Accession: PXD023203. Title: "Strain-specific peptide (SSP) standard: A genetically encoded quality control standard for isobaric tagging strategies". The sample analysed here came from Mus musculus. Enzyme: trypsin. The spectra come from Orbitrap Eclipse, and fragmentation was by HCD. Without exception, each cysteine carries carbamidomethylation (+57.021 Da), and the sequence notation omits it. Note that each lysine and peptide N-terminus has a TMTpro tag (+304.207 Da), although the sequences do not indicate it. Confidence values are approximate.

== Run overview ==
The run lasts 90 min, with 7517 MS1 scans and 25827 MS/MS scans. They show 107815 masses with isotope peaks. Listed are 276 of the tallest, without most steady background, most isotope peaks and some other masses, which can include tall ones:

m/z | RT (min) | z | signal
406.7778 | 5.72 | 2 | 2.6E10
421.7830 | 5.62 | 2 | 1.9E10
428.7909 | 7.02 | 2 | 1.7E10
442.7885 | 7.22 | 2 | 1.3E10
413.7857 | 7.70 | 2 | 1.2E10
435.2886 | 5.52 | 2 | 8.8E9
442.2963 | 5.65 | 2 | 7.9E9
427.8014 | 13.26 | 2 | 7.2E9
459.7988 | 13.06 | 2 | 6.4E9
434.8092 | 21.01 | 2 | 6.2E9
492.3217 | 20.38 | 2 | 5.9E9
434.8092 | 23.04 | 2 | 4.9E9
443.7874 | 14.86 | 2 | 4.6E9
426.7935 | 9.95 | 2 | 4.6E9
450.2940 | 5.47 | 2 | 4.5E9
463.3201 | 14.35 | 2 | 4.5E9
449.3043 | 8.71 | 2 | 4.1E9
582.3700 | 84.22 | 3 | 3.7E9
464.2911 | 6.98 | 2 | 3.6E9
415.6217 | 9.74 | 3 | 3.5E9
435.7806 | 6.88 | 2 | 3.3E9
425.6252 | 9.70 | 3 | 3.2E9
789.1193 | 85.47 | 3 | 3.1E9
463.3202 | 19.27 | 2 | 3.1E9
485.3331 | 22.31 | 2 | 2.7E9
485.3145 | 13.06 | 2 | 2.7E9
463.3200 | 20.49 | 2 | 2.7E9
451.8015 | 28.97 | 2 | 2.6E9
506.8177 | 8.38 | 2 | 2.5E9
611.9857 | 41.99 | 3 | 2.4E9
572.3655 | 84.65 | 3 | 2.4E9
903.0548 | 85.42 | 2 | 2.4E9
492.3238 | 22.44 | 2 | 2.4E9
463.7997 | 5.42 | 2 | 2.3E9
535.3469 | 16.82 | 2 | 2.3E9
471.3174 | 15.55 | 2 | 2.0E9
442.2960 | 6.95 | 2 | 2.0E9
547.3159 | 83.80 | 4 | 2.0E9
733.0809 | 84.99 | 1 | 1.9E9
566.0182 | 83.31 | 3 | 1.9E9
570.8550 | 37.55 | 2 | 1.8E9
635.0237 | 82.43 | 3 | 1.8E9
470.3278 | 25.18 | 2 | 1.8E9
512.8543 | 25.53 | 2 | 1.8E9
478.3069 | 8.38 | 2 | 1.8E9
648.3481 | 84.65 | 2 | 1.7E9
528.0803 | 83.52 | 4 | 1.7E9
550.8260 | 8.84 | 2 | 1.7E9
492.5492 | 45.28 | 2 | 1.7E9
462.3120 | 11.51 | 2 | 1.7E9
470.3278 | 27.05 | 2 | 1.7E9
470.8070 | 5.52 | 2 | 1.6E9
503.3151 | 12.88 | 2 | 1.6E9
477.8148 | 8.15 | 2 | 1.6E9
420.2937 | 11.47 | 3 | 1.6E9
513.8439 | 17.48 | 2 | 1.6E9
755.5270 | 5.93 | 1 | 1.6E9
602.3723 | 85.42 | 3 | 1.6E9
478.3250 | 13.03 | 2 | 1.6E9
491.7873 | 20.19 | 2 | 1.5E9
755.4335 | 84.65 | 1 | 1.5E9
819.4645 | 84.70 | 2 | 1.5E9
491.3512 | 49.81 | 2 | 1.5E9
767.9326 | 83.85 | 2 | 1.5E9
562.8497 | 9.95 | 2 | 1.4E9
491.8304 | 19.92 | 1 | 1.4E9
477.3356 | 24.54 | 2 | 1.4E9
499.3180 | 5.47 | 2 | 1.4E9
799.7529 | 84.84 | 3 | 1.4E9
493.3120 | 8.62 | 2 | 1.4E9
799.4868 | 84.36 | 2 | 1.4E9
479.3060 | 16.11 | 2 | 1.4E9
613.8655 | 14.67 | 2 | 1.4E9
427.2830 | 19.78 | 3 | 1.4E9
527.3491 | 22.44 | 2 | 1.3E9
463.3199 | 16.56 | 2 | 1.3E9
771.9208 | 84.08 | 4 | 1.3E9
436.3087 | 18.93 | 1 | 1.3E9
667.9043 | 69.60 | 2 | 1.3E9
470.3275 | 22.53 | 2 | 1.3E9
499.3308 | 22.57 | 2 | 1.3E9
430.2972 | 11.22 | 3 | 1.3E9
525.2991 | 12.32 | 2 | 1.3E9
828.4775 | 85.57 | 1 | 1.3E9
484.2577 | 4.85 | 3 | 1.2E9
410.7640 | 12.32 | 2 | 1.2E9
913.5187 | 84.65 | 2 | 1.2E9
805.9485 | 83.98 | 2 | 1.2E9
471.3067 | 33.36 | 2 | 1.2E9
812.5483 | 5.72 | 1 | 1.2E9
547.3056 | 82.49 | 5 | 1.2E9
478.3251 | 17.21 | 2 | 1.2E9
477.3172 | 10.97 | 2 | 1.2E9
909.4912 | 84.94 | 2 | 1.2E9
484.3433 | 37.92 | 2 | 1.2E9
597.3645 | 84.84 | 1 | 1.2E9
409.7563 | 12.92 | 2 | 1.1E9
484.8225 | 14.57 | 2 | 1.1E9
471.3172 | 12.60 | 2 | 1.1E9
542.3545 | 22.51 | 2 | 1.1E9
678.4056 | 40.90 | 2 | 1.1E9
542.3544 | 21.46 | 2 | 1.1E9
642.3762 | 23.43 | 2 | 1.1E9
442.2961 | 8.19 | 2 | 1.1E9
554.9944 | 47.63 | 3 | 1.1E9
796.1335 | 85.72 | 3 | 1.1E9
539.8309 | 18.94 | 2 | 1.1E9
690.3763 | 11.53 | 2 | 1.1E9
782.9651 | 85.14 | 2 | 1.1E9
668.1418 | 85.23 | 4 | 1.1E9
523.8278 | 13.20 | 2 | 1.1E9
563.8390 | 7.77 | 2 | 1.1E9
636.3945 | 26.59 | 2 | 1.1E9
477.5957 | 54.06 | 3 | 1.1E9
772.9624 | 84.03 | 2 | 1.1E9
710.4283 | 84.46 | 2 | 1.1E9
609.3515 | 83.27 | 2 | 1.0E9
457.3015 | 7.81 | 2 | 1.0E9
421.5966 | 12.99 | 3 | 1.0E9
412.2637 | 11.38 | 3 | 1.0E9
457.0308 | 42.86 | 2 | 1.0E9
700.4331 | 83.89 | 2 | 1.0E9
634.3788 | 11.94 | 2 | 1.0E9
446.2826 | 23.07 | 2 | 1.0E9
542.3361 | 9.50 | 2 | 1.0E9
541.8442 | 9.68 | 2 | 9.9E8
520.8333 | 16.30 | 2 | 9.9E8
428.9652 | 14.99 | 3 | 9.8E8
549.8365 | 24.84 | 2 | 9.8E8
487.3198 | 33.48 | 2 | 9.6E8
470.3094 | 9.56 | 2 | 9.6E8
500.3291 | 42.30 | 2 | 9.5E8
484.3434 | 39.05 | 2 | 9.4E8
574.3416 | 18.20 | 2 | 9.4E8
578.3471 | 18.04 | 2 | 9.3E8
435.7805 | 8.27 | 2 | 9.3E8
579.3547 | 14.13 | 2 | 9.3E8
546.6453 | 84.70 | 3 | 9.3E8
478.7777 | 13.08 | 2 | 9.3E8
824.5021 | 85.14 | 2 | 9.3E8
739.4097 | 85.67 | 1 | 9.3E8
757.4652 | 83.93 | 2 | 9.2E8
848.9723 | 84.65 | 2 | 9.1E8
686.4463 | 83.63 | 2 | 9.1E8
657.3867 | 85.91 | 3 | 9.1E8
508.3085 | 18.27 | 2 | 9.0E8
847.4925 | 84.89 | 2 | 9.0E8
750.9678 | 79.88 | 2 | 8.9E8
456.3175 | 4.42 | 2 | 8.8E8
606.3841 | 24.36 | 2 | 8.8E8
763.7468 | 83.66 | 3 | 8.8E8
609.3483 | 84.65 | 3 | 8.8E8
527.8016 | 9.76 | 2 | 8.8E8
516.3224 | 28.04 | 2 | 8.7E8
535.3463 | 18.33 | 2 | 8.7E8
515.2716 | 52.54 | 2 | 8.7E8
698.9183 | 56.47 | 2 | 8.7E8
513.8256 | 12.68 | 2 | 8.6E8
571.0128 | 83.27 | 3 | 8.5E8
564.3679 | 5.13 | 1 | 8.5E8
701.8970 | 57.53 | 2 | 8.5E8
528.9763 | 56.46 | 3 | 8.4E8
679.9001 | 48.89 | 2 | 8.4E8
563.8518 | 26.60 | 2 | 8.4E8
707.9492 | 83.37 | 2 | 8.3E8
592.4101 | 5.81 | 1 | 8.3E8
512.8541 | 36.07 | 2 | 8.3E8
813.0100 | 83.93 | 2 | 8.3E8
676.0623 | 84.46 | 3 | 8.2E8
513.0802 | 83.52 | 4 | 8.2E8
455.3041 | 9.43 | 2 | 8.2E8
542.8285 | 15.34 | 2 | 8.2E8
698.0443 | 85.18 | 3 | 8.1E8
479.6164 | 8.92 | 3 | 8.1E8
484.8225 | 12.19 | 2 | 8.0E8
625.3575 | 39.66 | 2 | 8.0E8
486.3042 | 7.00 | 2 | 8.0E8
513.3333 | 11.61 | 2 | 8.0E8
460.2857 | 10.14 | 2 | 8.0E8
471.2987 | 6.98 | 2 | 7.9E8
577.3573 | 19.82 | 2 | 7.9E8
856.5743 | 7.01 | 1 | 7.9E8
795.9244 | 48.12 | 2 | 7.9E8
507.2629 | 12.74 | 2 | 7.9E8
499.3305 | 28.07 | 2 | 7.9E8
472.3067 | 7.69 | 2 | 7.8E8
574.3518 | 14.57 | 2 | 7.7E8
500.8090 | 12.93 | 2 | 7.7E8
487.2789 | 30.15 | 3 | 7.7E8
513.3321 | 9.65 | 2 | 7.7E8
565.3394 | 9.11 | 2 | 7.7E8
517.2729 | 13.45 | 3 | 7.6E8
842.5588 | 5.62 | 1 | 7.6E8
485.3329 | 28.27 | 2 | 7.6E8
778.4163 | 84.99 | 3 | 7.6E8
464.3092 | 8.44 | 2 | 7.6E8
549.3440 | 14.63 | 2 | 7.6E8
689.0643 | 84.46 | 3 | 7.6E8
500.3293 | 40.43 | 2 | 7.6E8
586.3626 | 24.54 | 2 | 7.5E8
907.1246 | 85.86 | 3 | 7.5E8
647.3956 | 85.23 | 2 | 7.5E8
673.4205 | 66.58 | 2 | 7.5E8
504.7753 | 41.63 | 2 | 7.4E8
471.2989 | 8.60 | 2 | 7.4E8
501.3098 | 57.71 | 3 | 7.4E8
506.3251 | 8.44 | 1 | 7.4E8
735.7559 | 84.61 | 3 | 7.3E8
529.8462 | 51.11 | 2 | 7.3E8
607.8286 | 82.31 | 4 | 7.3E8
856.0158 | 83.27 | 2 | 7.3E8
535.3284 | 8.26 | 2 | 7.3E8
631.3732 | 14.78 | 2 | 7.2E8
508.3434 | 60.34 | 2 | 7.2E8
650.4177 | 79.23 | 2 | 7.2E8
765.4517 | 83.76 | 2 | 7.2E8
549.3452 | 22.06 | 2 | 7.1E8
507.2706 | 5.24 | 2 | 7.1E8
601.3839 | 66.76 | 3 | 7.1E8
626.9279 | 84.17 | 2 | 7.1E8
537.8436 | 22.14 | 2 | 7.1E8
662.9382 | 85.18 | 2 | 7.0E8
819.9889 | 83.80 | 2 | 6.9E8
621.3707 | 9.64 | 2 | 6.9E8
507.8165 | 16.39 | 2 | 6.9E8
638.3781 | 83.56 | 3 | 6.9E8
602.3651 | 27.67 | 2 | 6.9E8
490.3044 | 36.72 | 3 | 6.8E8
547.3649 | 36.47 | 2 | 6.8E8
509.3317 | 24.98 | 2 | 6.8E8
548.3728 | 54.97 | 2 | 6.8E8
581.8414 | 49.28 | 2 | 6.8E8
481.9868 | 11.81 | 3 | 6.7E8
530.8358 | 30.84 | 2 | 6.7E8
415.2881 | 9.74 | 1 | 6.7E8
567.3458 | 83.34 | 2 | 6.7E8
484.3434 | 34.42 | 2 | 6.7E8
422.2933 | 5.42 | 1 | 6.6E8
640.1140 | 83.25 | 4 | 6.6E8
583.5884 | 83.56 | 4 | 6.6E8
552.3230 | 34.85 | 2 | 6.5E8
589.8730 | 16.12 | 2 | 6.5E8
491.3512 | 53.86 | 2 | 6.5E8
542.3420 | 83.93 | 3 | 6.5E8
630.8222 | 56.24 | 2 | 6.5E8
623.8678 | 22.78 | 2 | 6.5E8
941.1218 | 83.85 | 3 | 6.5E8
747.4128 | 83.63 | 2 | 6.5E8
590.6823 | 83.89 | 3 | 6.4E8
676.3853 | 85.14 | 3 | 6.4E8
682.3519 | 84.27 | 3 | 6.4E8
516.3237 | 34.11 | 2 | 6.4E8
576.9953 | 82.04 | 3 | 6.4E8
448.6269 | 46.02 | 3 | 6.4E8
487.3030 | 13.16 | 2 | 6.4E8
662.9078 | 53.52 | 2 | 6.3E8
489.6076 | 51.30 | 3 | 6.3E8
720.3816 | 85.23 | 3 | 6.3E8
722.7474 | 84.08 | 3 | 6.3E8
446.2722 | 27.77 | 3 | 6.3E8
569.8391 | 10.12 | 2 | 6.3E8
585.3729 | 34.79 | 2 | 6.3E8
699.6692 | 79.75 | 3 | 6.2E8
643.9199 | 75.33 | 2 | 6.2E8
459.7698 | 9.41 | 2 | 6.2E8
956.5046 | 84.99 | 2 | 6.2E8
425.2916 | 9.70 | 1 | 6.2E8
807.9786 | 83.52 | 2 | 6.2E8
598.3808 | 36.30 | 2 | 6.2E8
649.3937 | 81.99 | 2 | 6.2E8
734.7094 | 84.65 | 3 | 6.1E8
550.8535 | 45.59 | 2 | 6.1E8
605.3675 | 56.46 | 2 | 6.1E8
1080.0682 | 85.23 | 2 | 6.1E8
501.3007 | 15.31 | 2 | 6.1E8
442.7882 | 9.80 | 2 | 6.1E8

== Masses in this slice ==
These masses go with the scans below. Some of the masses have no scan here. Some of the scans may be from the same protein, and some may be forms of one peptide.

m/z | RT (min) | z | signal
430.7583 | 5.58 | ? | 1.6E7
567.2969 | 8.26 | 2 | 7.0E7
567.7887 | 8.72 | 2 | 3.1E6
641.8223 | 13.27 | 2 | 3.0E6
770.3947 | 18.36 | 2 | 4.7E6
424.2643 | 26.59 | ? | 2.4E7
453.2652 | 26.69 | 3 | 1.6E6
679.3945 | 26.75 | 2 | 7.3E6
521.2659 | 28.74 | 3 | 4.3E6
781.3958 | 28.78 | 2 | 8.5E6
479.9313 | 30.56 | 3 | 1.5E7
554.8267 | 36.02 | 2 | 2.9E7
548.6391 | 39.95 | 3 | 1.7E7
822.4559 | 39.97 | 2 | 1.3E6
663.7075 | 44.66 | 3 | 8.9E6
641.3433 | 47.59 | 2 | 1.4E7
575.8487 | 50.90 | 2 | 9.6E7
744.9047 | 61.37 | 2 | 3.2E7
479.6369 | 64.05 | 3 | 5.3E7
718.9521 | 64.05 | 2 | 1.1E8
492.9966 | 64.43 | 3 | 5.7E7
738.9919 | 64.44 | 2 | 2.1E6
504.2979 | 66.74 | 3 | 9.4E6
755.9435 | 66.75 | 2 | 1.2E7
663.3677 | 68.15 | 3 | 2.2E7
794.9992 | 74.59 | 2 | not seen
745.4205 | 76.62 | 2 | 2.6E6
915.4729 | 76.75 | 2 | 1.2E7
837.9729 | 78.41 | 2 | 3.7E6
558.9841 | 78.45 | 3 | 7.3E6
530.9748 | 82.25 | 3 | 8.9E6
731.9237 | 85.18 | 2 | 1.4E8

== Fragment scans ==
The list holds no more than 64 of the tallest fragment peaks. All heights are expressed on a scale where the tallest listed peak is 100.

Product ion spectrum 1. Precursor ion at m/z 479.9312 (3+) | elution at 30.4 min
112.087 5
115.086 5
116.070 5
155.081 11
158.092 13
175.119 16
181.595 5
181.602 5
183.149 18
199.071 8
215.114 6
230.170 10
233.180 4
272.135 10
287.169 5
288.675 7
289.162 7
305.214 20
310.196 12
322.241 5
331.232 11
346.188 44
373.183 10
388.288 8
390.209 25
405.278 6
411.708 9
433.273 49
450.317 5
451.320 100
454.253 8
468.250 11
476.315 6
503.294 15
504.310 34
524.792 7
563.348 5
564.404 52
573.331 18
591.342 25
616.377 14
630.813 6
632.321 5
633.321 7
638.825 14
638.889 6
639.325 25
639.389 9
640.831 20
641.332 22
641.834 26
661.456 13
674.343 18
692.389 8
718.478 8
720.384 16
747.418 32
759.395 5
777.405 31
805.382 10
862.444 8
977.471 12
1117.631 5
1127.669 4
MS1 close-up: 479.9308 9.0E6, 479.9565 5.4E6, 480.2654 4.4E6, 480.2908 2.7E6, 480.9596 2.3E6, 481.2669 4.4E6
Candidate: RDDMLITGGR, 99%
From: Aldehyde oxidase 3 (Aox3, G3X982)
Matched peaks: 112.09 (imm. R-NH3); 158.09 (y1-NH3); 175.12 (y1); 215.11 (y2-NH3); 272.14 (y3-NH3); 288.68 (b2^2); 289.16 (y3); 305.21 (intact tag); 346.19 (b3^2); 373.18 (y4-NH3); 390.21 (y4); 411.71 (b4^2); 468.25 (b5^2); 503.29 (y5); 524.79 (b6^2); 616.38 (y6); 674.34 (b3-NH3); 747.42 (y7); 805.38 (b4-NH3); 862.44 (y8); 977.47 (y9)

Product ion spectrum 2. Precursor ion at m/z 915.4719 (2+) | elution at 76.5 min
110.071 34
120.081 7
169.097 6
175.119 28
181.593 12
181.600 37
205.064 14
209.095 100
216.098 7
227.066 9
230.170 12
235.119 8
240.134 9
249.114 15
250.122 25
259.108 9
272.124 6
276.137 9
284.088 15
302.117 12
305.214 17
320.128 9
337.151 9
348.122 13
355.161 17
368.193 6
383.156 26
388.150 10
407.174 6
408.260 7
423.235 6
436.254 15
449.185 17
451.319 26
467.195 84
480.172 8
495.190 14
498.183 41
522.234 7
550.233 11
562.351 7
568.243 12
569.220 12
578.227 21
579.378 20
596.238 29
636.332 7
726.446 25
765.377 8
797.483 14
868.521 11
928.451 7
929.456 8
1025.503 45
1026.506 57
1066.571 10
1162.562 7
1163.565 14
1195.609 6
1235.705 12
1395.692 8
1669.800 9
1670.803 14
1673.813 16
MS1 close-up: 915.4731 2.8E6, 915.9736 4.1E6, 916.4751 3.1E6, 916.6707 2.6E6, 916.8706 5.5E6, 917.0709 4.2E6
Candidate: MAEESQNTVLTFR, 90%
From: Aldehyde oxidase 3 (Aox3, G3X982)
Matched peaks: 120.08 (imm. F); 175.12 (y1); 305.21 (intact tag); 408.26 (a1); 423.24 (y3); 436.25 (b1); 636.33 (b3); 765.38 (b4)

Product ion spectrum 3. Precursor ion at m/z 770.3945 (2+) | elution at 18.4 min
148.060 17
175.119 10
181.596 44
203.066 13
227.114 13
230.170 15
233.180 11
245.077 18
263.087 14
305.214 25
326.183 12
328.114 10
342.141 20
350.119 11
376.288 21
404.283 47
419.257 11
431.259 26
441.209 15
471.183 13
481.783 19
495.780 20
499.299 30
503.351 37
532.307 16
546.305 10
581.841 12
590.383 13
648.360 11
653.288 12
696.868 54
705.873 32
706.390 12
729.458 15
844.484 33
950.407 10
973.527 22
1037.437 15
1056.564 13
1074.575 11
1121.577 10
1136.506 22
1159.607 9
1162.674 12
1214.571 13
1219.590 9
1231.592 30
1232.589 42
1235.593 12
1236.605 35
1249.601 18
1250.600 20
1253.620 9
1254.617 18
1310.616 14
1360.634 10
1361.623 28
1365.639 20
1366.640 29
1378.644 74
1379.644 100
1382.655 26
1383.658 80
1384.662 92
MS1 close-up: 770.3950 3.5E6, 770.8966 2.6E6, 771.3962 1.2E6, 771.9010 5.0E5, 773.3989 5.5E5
Candidate: VVSRDETVSDE, 99%
From: Cytochrome P450 3A13 (Cyp3a13, Q64464)
Matched peaks: 148.06 (y1); 245.08 (y2-H2O); 263.09 (y2); 305.21 (intact tag); 350.12 (y3); 376.29 (a1); 404.28 (b1); 431.26 (b5^2); 495.78 (b6^2); 503.35 (b2); 546.31 (b7^2); 590.38 (b3); 696.87 (b10^2); 729.46 (b4-NH3); 844.48 (b5-NH3); 950.41 (y8); 973.53 (b6-NH3); 1037.44 (y9); 1074.58 (b7-NH3); 1136.51 (y10)

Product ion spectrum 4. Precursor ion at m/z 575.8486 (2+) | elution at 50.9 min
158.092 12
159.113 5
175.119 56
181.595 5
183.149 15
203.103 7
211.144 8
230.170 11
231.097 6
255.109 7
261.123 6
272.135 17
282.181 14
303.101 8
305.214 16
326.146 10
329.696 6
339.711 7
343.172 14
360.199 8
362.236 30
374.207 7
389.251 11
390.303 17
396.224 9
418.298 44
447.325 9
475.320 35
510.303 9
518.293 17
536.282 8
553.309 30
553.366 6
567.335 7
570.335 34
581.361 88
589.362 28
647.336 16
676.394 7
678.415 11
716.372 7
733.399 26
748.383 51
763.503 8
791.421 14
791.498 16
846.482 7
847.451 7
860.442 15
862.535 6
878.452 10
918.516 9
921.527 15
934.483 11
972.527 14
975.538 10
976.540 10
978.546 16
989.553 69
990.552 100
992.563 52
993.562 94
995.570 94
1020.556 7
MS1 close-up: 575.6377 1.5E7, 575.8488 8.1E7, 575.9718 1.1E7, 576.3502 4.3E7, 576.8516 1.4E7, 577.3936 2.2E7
Candidate: LYPIANR, 99%
From: Cytochrome P450 3A11 (Cyp3a11, Q64459)
Matched peaks: 158.09 (y1-NH3); 175.12 (y1); 272.14 (y2-NH3); 282.18 (PIA internal); 305.21 (intact tag); 343.17 (y3-NH3); 360.20 (y3); 374.21 (YPI internal); 390.30 (a1); 396.22 (PIAN internal); 418.30 (b1); 553.31 (y5-NH3); 553.37 (a2); 567.34 (prec-NH3^2); 570.34 (y5); 581.36 (b2); 678.42 (b3); 716.37 (y6-NH3); 733.40 (y6); 763.50 (a4); 791.50 (b4); 862.54 (b5)

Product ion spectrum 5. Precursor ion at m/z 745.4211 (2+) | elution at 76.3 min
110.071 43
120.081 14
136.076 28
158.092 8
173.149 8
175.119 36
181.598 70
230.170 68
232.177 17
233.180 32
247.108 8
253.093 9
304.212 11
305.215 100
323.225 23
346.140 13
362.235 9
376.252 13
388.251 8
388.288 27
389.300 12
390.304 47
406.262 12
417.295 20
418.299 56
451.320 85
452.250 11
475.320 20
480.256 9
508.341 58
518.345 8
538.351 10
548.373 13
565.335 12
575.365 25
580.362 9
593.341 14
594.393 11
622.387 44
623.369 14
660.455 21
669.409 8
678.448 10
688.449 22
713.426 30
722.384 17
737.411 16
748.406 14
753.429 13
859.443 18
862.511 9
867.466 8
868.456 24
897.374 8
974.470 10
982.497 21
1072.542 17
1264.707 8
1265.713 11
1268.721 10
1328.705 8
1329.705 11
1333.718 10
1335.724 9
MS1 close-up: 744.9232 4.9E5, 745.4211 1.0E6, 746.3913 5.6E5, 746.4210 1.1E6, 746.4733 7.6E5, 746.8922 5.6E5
Candidate: IGFMNN[Deamidated]GK, 99%
From: Aldehyde oxidase 3 (Aox3, G3X982)
Matched peaks: 120.08 (imm. F); 305.22 (intact tag); 390.30 (a1); 418.30 (b1); 451.32 (y1); 475.32 (b2); 508.34 (y2); 594.39 (a3); 622.39 (b3); 623.37 (y3); 737.41 (y4); 753.43 (b4); 867.47 (b5); 868.46 (y5); 982.50 (b6); 1072.54 (y7)

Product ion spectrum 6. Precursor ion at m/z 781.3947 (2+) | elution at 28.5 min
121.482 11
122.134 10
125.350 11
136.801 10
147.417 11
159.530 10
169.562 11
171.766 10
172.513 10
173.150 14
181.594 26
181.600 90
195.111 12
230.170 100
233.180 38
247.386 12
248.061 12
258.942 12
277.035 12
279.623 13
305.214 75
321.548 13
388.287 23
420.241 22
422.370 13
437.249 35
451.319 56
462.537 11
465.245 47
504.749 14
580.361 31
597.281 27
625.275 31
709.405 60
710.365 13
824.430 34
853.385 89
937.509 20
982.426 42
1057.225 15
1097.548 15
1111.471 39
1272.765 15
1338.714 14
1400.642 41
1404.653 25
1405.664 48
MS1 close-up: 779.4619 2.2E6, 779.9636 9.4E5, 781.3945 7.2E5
Candidate: CCLDEEK, 99%
From: Aldehyde oxidase 3 (Aox3, G3X982)
Matched peaks: 305.21 (intact tag); 437.25 (a1); 451.32 (y1); 465.25 (b1); 580.36 (y2); 597.28 (a2); 625.28 (b2); 709.41 (y3); 710.37 (a3); 824.43 (y4); 853.39 (b4); 937.51 (y5); 982.43 (b5); 1097.55 (y6); 1111.47 (b6)

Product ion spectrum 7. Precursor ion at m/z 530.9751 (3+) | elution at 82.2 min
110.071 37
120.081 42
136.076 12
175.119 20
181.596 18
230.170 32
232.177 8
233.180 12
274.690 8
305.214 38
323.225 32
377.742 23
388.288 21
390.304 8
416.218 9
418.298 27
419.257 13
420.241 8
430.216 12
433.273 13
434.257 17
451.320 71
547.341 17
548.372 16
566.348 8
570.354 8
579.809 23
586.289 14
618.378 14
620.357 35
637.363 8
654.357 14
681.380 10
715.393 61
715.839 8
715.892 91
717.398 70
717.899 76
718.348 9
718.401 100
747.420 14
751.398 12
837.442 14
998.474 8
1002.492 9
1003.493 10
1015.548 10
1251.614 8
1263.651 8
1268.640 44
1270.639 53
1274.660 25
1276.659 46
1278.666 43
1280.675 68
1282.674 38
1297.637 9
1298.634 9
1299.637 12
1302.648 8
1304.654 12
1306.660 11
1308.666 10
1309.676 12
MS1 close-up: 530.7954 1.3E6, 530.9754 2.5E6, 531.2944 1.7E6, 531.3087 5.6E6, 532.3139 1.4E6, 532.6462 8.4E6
Candidate: no peptide assigned

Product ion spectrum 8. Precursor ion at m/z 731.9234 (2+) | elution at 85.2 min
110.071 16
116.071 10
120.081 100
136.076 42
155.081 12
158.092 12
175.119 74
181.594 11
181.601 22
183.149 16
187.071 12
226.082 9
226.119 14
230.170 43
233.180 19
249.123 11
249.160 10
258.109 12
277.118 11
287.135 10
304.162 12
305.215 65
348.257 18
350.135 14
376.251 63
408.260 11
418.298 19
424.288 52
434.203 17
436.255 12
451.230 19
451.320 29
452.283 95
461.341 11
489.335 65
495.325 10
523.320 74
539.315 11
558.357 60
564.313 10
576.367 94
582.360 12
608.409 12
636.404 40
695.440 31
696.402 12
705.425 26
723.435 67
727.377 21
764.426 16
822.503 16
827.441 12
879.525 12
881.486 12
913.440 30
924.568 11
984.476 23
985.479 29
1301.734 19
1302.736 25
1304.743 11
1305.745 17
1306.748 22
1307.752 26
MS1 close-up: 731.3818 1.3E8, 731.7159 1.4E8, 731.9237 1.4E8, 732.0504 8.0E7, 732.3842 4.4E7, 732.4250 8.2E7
Candidate: FALMNMK, 99%
From: Cytochrome P450 3A11 (Cyp3a11, Q64459) (or a close relative)
Matched peaks: 120.08 (imm. F); 305.22 (intact tag); 424.29 (a1); 451.32 (y1); 452.28 (b1); 495.33 (a2); 523.32 (b2); 582.36 (y2); 608.41 (a3); 636.40 (b3); 696.40 (y3); 827.44 (y4); 881.49 (b5)

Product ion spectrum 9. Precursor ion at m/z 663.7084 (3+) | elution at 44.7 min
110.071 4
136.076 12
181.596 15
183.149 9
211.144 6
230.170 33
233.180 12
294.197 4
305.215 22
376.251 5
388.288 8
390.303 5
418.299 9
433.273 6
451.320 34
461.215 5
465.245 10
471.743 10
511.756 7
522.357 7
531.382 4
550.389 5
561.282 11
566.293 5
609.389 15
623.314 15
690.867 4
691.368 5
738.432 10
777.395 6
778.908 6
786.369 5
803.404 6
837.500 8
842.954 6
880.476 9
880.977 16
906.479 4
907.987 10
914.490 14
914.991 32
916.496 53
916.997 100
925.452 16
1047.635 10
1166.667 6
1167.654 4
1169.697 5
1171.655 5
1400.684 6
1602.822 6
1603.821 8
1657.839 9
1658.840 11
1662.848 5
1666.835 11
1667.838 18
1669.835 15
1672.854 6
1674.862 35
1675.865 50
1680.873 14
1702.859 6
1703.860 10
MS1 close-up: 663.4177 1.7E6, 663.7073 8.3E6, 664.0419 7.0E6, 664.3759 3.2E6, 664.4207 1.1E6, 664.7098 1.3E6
Candidate: CTGYRPIVESAK, 99%
From: Aldehyde oxidase 3 (Aox3, G3X982)
Matched peaks: 136.08 (imm. Y); 305.22 (intact tag); 451.32 (y1); 465.25 (b1); 471.74 (b5^2); 511.76 (b6-NH3^2); 522.36 (y2); 566.29 (b2); 609.39 (y3); 623.31 (b3); 690.87 (b9^2); 691.37 (b9^2 13C); 738.43 (y4); 837.50 (y5); 925.45 (b5-NH3); 1047.64 (y7)

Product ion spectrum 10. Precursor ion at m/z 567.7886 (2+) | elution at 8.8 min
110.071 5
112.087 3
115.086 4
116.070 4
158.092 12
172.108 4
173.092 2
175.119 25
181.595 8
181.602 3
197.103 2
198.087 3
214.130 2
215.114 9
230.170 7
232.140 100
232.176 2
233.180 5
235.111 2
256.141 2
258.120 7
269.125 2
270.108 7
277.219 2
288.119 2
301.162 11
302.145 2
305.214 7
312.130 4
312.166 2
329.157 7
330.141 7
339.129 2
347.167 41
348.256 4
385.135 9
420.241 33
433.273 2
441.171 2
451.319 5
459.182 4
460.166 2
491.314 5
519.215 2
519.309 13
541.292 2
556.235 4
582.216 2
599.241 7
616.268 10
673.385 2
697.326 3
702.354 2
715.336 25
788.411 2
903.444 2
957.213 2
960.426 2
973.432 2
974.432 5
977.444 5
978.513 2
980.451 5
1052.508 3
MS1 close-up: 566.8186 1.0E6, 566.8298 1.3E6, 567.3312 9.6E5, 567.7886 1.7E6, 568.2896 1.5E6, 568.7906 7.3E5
Candidate: DVPGDN[Deamidated]GR, 99%
From: Aldehyde oxidase 3 (Aox3, G3X982)
Matched peaks: 112.09 (imm. R-NH3); 158.09 (y1-NH3); 175.12 (y1); 214.13 (y2-H2O); 215.11 (y2-NH3); 232.14 (y2); 270.11 (PGD internal); 305.21 (intact tag); 329.16 (y3-H2O); 330.14 (y3-NH3); 347.17 (y3); 385.14 (PGDN[Deamidated] internal); 420.24 (b1); 491.31 (a2); 519.22 (y5); 519.31 (b2); 599.24 (y6-NH3); 616.27 (y6); 673.39 (b4); 697.33 (y7-H2O); 715.34 (y7); 788.41 (b5); 903.44 (b6)

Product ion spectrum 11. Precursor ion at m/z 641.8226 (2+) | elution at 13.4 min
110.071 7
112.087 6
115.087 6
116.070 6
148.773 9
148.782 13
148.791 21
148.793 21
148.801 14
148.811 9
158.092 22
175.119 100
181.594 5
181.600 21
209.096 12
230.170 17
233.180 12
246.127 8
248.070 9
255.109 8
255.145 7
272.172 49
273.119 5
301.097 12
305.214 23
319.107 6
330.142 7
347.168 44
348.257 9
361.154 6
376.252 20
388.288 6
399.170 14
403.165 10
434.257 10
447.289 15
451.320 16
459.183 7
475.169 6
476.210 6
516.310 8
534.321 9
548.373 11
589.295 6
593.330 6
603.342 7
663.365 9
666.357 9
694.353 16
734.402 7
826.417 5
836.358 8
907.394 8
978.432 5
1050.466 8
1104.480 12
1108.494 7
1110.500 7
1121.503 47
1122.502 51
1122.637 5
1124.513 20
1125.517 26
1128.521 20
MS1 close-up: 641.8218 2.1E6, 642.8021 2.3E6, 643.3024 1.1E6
Candidate: AASCLEGDR, 99%
From: 6-phosphogluconolactonase (Pgls, Q9CQ60)
Matched peaks: 112.09 (imm. R-NH3); 158.09 (y1-NH3); 175.12 (y1); 273.12 (y2-NH3); 301.10 (ASC-H2O internal); 305.21 (intact tag); 319.11 (ASC internal); 330.14 (y3-NH3); 347.17 (y3); 348.26 (a1); 361.15 (SCL internal); 376.25 (b1); 403.17 (CLE internal); 447.29 (b2); 459.18 (y4-NH3); 476.21 (y4); 516.31 (b3-H2O); 534.32 (b3); 589.30 (y5); 666.36 (a4); 694.35 (b4); 836.36 (y7); 907.39 (y8)

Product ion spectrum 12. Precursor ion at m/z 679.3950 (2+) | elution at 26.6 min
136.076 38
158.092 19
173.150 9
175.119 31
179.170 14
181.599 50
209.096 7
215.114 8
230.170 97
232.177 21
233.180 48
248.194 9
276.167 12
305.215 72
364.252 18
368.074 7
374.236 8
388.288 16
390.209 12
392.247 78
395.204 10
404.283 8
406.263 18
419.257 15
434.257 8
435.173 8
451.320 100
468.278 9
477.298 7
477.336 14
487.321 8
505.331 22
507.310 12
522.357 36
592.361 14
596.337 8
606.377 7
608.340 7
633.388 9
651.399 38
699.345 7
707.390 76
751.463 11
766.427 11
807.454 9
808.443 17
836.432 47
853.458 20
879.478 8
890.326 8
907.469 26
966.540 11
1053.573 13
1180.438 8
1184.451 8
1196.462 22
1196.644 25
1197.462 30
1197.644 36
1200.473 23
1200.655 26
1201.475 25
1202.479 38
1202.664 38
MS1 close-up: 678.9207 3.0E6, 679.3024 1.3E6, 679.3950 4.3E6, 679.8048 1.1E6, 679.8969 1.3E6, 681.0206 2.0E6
Candidate: SLSDEAK, 99%
From: Methylmalonyl-CoA epimerase, mitochondrial (Mcee, Q9D1I5)
Matched peaks: 305.22 (intact tag); 364.25 (a1); 392.25 (b1); 451.32 (y1); 477.34 (a2); 487.32 (b2-H2O); 505.33 (b2); 522.36 (y2); 592.36 (b3); 633.39 (y3-H2O); 651.40 (y3); 707.39 (b4); 766.43 (y4); 836.43 (b5); 853.46 (y5); 879.48 (a6); 907.47 (b6); 966.54 (y6)

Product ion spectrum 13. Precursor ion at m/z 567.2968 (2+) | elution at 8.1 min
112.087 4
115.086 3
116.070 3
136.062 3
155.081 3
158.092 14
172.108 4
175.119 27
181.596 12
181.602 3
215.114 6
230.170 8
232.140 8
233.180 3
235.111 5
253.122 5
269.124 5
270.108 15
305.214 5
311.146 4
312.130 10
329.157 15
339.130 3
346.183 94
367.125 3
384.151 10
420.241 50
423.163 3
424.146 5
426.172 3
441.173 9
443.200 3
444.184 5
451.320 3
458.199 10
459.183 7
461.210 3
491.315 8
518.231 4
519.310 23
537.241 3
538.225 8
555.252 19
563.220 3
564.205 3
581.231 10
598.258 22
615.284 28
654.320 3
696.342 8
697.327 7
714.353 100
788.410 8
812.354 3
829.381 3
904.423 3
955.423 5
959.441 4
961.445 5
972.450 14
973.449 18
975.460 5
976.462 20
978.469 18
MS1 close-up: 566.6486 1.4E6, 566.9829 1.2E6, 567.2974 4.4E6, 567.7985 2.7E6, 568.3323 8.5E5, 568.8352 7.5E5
Relative to scan 10, this peptide measures about 0.98 Da lighter. Recurring here: that scan's b1, b2, b5, y1 and y2. Moved by the same mass: scan 10's y3 to 346.18, y5 to 518.23, y6 to 615.28, y7 to 714.35.
Candidate: DVPGDNGR, 99%
From: Aldehyde oxidase 3 (Aox3, G3X982)
Matched peaks: 112.09 (imm. R-NH3); 155.08 (PG internal); 158.09 (y1-NH3); 175.12 (y1); 215.11 (y2-NH3); 232.14 (y2); 270.11 (PGD internal); 305.21 (intact tag); 329.16 (y3-NH3); 346.18 (y3); 384.15 (PGDN internal); 420.24 (b1); 441.17 (PGDNG internal); 443.20 (y4-H2O); 444.18 (y4-NH3); 461.21 (y4); 491.32 (a2); 518.23 (y5); 519.31 (b2); 598.26 (y6-NH3); 615.28 (y6); 696.34 (y7-H2O); 697.33 (y7-NH3); 714.35 (y7); 788.41 (b5)

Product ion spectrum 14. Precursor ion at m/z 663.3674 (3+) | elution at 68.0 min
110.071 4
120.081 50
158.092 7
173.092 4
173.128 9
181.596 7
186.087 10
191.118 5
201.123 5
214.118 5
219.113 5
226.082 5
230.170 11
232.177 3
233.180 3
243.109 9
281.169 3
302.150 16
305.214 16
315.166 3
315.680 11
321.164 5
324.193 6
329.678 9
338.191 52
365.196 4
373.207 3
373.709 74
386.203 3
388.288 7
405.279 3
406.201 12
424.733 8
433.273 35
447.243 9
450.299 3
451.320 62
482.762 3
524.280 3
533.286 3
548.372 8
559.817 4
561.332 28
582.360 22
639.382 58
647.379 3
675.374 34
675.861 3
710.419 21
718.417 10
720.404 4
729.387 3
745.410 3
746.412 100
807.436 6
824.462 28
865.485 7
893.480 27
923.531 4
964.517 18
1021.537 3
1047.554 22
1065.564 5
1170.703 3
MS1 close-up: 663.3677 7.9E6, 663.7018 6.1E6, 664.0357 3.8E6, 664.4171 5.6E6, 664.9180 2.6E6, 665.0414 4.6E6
Candidate: QQNAFATVNAGMK, 99%
From: Aldehyde oxidase 3 (Aox3, G3X982)
Matched peaks: 120.08 (imm. F); 158.09 (NA-CO internal); 173.09 (AT internal); 173.13 (TV-CO internal); 186.09 (NA internal); 191.12 (AF-CO internal); 201.12 (TV internal); 214.12 (VN internal); 219.11 (AF internal); 243.11 (QN internal); 305.21 (intact tag); 315.17 (TVN internal); 386.20 (ATVN internal); 405.28 (a1); 433.27 (b1); 451.32 (y1); 561.33 (b2); 582.36 (y2); 639.38 (y3); 647.38 (a3); 675.37 (b3); 710.42 (y4); 718.42 (a4); 729.39 (b4-NH3); 746.41 (b4); 807.44 (y5-NH3); 824.46 (y5); 865.49 (a5); 893.48 (b5); 923.53 (y6); 964.52 (b6); 1047.55 (b7-H2O); 1065.56 (b7)

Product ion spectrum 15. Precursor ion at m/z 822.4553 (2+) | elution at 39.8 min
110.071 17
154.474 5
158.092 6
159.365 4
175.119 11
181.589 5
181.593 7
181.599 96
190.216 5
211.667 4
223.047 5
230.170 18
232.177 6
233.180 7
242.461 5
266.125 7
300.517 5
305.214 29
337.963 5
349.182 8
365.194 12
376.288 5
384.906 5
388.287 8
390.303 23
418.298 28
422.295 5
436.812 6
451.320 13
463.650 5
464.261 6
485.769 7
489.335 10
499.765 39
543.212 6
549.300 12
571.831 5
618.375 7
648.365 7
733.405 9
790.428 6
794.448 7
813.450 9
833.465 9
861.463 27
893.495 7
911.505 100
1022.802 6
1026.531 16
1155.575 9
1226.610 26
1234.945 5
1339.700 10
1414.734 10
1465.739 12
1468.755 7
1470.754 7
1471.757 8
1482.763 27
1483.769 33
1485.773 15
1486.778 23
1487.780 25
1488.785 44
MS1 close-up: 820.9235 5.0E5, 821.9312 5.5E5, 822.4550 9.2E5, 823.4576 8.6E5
Candidate: LAEDGAHVVVSSR, 99%
From: Dehydrogenase/reductase SDR family member 4 (Dhrs4, Q99LB2)
Matched peaks: 110.07 (imm. H); 158.09 (y1-NH3); 175.12 (y1); 266.13 (GAH internal); 305.21 (intact tag); 349.18 (y3); 365.19 (GAHV internal); 390.30 (a1); 418.30 (b1); 489.34 (b2); 499.77 (b7^2); 549.30 (b8^2); 618.38 (b3); 648.37 (b10^2); 733.41 (b4); 790.43 (b5); 813.45 (prec-H2O^2); 833.47 (a6); 861.46 (b6); 893.50 (y9-H2O); 911.51 (y9); 1026.53 (y10); 1155.58 (y11); 1226.61 (y12)

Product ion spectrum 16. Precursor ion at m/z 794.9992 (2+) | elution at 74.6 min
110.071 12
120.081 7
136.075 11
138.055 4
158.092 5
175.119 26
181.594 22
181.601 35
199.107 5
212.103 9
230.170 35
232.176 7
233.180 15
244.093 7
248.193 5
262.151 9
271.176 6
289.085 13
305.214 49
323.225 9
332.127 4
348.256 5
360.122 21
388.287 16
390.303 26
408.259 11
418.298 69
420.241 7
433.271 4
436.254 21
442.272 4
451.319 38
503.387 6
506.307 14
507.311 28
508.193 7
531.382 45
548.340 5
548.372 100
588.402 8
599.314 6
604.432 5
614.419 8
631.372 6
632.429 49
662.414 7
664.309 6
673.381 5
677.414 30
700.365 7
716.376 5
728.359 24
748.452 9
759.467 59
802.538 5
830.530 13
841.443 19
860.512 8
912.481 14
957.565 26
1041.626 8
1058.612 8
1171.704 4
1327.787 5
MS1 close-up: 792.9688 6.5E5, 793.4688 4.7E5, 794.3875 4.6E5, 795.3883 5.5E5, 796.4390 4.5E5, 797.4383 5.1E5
Candidate: LLTPTPNPK, 99%
From: Aldehyde oxidase 3 (Aox3, G3X982)
Matched peaks: 199.11 (TP internal); 212.10 (PN internal); 305.21 (intact tag); 390.30 (a1); 418.30 (b1); 451.32 (y1); 503.39 (a2); 531.38 (b2); 548.37 (y2); 604.43 (a3); 614.42 (b3-H2O); 632.43 (b3); 662.41 (y3); 759.47 (y4); 802.54 (a5); 830.53 (b5); 860.51 (y5); 957.57 (y6); 1041.63 (b7); 1058.61 (y7); 1171.70 (y8)

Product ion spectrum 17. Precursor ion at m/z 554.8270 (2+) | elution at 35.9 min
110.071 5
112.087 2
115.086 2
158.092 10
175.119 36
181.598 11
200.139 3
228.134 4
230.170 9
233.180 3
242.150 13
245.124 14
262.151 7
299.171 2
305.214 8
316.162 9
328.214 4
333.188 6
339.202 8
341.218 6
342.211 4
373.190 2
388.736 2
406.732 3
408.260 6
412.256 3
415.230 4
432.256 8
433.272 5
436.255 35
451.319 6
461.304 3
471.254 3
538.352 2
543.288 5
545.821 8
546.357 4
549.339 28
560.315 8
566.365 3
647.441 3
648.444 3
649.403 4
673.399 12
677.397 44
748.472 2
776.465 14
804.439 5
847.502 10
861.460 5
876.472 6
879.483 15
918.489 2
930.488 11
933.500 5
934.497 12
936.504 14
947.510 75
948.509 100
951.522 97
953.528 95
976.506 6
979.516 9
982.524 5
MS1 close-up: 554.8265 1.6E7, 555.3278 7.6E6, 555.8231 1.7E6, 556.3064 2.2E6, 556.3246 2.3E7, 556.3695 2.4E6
Candidate: MIQVASR, 75%; MLQVASR, 20%
From: Aldehyde oxidase 3 (Aox3, G3X982) (or a close relative)
Matched peaks for the leading candidate: 112.09 (imm. R-NH3); 158.09 (y1-NH3); 175.12 (y1); 245.12 (y2-NH3); 262.15 (y2); 299.17 (QVA internal); 305.21 (intact tag); 316.16 (y3-NH3); 333.19 (y3); 341.22 (IQV internal); 408.26 (a1); 412.26 (IQVA internal); 415.23 (y4-NH3); 432.26 (y4); 436.26 (b1); 543.29 (y5-NH3); 545.82 (prec-H2O^2); 549.34 (b2); 560.32 (y5); 649.40 (a3); 673.40 (y6); 677.40 (b3); 748.47 (a4); 776.47 (b4); 847.50 (b5)

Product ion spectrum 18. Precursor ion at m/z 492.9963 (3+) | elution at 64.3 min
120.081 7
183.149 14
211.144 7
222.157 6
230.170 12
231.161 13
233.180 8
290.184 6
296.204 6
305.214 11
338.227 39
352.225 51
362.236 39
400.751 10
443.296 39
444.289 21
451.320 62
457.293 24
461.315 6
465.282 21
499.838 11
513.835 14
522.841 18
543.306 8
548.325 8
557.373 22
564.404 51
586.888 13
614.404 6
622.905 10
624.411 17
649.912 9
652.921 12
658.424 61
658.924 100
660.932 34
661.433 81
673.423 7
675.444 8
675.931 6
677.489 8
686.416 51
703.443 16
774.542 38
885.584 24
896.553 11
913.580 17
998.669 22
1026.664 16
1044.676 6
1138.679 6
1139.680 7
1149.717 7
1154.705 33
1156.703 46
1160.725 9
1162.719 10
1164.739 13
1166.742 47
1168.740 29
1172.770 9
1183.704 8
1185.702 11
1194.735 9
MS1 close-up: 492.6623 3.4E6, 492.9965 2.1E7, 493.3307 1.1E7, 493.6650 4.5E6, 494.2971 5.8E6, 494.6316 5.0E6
Candidate: RLEPIIK, 99%
From: Aldehyde oxidase 3 (Aox3, G3X982)
Matched peaks: 231.16 (b1^2); 305.21 (intact tag); 352.23 (b3^2); 400.75 (b4^2); 451.32 (y1); 457.29 (b5^2); 461.32 (b1); 499.84 (y6-H2O^2); 513.84 (b6^2); 557.37 (b2-NH3); 564.40 (y2); 675.44 (a3); 677.49 (y3); 686.42 (b3-NH3); 703.44 (b3); 774.54 (y4); 885.58 (a5); 896.55 (b5-NH3); 913.58 (b5); 998.67 (a6); 1026.66 (b6)

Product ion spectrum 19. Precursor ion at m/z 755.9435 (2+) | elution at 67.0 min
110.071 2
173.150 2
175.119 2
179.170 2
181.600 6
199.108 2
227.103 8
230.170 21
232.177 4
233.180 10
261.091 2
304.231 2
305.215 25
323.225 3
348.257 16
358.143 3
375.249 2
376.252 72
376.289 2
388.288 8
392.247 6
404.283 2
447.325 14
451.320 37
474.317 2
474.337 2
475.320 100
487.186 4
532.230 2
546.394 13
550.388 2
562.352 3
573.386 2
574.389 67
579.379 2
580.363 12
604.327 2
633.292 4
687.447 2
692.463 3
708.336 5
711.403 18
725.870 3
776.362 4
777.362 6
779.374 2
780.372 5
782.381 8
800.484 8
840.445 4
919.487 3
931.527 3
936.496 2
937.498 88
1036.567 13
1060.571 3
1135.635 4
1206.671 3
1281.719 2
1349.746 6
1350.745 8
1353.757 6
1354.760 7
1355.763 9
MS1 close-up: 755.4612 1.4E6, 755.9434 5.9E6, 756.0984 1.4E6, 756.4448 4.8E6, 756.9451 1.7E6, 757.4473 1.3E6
Candidate: AVVPEMEK, 99%
From: Dehydrogenase/reductase SDR family member 4 (Dhrs4, Q99LB2)
Matched peaks: 199.11 (PE-CO internal); 227.10 (PE internal); 261.09 (EM internal); 305.22 (intact tag); 348.26 (a1); 358.14 (PEM internal); 376.25 (b1); 447.33 (a2); 451.32 (y1); 475.32 (b2); 487.19 (PEME internal); 546.39 (a3); 562.35 (y2-H2O); 574.39 (b3); 580.36 (y2); 711.40 (y3); 800.48 (b5); 840.45 (y4); 919.49 (y5-H2O); 931.53 (b6); 937.50 (y5); 1036.57 (y6); 1060.57 (b7); 1135.64 (y7)

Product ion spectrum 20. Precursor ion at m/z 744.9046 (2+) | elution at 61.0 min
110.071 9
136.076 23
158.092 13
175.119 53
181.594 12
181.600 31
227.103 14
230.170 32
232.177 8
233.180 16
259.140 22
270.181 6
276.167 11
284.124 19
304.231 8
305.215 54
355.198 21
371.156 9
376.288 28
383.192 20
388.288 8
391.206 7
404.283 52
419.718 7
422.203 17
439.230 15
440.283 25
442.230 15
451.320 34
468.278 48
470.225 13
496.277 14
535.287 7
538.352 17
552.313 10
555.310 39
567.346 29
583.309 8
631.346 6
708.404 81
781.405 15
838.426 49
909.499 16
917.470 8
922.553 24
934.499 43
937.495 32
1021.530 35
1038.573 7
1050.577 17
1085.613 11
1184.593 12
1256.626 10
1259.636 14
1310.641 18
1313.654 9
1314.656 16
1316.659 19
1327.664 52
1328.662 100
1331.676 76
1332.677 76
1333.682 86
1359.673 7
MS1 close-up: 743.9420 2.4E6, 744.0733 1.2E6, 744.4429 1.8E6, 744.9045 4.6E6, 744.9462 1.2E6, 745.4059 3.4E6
Candidate: YSPEGVLYTR, 99%
From: Aldehyde oxidase 3 (Aox3, G3X982)
Matched peaks: 136.08 (imm. Y); 158.09 (y1-NH3); 175.12 (y1); 259.14 (y2-NH3); 270.18 (GVL internal); 276.17 (y2); 284.12 (PEG internal); 305.22 (intact tag); 371.16 (SPEG internal); 383.19 (PEGV internal); 422.20 (y3-NH3); 439.23 (y3); 440.28 (a1); 468.28 (b1); 496.28 (PEGVL internal); 535.29 (y4-NH3); 552.31 (y4); 555.31 (b2); 708.40 (y6); 781.41 (b4); 838.43 (b5); 909.50 (a6); 917.47 (y8-NH3); 934.50 (y8); 937.50 (b6); 1021.53 (y9); 1050.58 (b7)

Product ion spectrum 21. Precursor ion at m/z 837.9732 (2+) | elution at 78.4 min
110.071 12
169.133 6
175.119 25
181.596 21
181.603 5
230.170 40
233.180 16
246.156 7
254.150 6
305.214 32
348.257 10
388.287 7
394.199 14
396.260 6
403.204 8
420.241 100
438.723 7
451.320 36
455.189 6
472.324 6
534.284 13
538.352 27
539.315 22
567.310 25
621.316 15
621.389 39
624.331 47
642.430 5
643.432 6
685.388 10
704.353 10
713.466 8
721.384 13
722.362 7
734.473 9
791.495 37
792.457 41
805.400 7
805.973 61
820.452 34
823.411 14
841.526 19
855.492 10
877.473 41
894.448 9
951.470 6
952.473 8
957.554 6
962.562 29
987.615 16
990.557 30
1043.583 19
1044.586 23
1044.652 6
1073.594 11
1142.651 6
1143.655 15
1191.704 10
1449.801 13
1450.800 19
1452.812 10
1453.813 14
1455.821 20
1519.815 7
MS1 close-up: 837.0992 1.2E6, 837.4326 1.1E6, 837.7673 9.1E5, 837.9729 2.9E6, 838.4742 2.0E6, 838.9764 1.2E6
Candidate: DFGPVGIM[Oxidation]SK, 99%
From: Cytochrome P450 3A11 (Cyp3a11, Q64459)
Matched peaks: 254.15 (GPV internal); 305.21 (intact tag); 420.24 (b1); 451.32 (y1); 538.35 (y2); 539.32 (a2); 567.31 (b2); 621.39 (y3-CH4SO); 624.33 (b3); 685.39 (y3); 721.38 (b4); 734.47 (y4-CH4SO); 791.50 (y5-CH4SO); 792.46 (a5); 805.97 (prec-CH4SO^2); 820.45 (b5); 855.49 (y5); 877.47 (b6); 962.56 (a7); 987.62 (y7-CH4SO); 990.56 (b7); 1073.59 (b8-CH4SO); 1191.70 (y9-CH4SO)

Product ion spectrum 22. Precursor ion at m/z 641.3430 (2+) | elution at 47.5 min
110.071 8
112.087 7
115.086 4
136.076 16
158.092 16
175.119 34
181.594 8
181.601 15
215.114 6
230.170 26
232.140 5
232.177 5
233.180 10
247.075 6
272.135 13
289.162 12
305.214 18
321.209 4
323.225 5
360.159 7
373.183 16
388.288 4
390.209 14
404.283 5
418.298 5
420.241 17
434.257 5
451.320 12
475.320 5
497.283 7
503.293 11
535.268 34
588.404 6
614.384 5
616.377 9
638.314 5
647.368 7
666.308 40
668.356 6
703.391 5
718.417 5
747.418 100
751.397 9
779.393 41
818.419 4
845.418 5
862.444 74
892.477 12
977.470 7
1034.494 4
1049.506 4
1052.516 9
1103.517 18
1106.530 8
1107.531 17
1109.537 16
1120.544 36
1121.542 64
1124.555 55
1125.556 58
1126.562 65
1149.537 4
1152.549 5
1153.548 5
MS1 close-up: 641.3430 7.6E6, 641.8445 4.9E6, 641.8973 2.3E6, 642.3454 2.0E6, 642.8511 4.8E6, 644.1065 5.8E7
Compared with scan 1, the neutral mass is about 156.10 Da lighter. Recurring here: that scan's y1, y3, y4, y5, y6, y7 and y8.
Candidate: DDMLITGGR, 99%
From: Aldehyde oxidase 3 (Aox3, G3X982) (or a close relative)
Matched peaks: 112.09 (imm. R-NH3); 158.09 (y1-NH3); 175.12 (y1); 215.11 (y2-NH3); 232.14 (y2); 247.08 (DM internal); 272.14 (y3-NH3); 289.16 (y3); 305.21 (intact tag); 360.16 (DML internal); 373.18 (y4-NH3); 390.21 (y4); 420.24 (b1); 503.29 (y5); 535.27 (b2); 616.38 (y6); 638.31 (a3); 666.31 (b3); 747.42 (y7); 751.40 (a4); 779.39 (b4); 845.42 (y8-NH3); 862.44 (y8); 892.48 (b5)

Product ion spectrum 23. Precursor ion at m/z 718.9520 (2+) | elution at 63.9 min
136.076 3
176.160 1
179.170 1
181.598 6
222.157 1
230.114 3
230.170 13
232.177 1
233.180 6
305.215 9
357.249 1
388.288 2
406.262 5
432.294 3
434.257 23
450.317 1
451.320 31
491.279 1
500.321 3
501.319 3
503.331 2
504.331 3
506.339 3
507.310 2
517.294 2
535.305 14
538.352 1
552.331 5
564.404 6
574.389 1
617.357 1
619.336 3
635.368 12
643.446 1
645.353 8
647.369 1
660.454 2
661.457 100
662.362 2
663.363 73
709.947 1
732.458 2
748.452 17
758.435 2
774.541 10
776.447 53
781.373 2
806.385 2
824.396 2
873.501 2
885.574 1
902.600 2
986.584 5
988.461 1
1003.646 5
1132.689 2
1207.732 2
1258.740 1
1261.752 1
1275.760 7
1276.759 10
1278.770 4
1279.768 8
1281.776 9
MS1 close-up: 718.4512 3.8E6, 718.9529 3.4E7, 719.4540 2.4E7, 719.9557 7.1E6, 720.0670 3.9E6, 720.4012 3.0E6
Candidate: ETQIPLK, 99%
From: Cytochrome P450 3A11 (Cyp3a11, Q64459) (or a close relative)
Matched peaks: 230.11 (TQ internal); 305.22 (intact tag); 406.26 (a1); 434.26 (b1); 451.32 (y1); 507.31 (a2); 517.29 (b2-H2O); 535.31 (b2); 564.40 (y2); 635.37 (a3); 643.45 (y3-H2O); 645.35 (b3-H2O); 661.46 (y3); 663.36 (b3); 709.95 (prec-H2O^2); 748.45 (a4); 758.44 (b4-H2O); 774.54 (y4); 776.45 (b4); 873.50 (b5); 885.57 (y5-NH3); 902.60 (y5); 986.58 (b6); 1003.65 (y6)

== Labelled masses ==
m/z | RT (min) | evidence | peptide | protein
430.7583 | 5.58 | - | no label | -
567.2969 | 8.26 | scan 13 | DVPGDNGR | Aox3
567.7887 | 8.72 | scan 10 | DVPGDN[Deamidated]GR | Aox3
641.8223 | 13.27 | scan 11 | AASCLEGDR | Pgls
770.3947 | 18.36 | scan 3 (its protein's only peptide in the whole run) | VVSRDETVSDE | Cyp3a13 (rests on one peptide)
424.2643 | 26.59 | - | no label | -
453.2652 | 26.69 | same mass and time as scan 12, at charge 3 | SLSDEAK | Mcee
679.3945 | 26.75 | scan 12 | SLSDEAK | Mcee
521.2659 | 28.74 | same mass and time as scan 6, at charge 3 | CCLDEEK | Aox3
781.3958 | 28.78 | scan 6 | CCLDEEK | Aox3
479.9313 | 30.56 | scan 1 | RDDMLITGGR | Aox3
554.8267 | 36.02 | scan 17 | MIQVASR (I or L uncertain) | Aox3 (or a close relative)
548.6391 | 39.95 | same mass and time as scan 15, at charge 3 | LAEDGAHVVVSSR | Dhrs4
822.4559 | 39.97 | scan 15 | LAEDGAHVVVSSR | Dhrs4
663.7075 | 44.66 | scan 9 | CTGYRPIVESAK | Aox3
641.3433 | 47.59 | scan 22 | DDMLITGGR | Aox3 (or a close relative)
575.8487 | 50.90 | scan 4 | LYPIANR | Cyp3a11
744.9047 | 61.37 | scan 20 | YSPEGVLYTR | Aox3
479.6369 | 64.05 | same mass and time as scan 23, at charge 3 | ETQIPLK | Cyp3a11 (or a close relative)
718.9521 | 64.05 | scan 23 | ETQIPLK | Cyp3a11 (or a close relative)
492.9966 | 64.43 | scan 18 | RLEPIIK | Aox3
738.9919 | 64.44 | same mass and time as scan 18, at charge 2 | RLEPIIK | Aox3
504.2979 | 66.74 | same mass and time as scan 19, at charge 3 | AVVPEMEK | Dhrs4
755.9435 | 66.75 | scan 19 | AVVPEMEK | Dhrs4
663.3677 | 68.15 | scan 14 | QQNAFATVNAGMK | Aox3
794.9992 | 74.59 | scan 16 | LLTPTPNPK | Aox3
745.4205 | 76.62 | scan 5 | IGFMNN[Deamidated]GK | Aox3
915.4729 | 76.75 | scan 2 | MAEESQNTVLTFR | Aox3
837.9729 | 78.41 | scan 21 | DFGPVGIM[Oxidation]SK | Cyp3a11
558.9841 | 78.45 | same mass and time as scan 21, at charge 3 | DFGPVGIM[Oxidation]SK | Cyp3a11
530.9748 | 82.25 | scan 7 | no label | -
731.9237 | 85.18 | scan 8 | FALMNMK | Cyp3a11 (or a close relative)

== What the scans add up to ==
- Scans 1, 2, 5, 6, 9, 10, 13, 14, 16, 17, 18, 20 and 22: 12 peptides of Aldehyde oxidase 3 (Aox3, G3X982). These scans cover residues 154-165, 182-188, 225-237, 434-446, 646-653, 835-844, 853-860, 1051-1057, 1105-1111, 1218-1227 and 1248-1256 of its 1335 residues. 2 of the peptides could also come from a close relative.
- Scans 4, 8, 21 and 23: 4 peptides of Cytochrome P450 3A11 (Cyp3a11, Q64459). These scans cover residues 107-116, 367-373, 448-454 and 471-477 of its 504 residues. 2 of the peptides could also come from a close relative.
- Scans 15 and 19: 2 peptides of Dehydrogenase/reductase SDR family member 4 (Dhrs4, Q99LB2). These scans cover residues 53-65 and 152-159 of its 279 residues.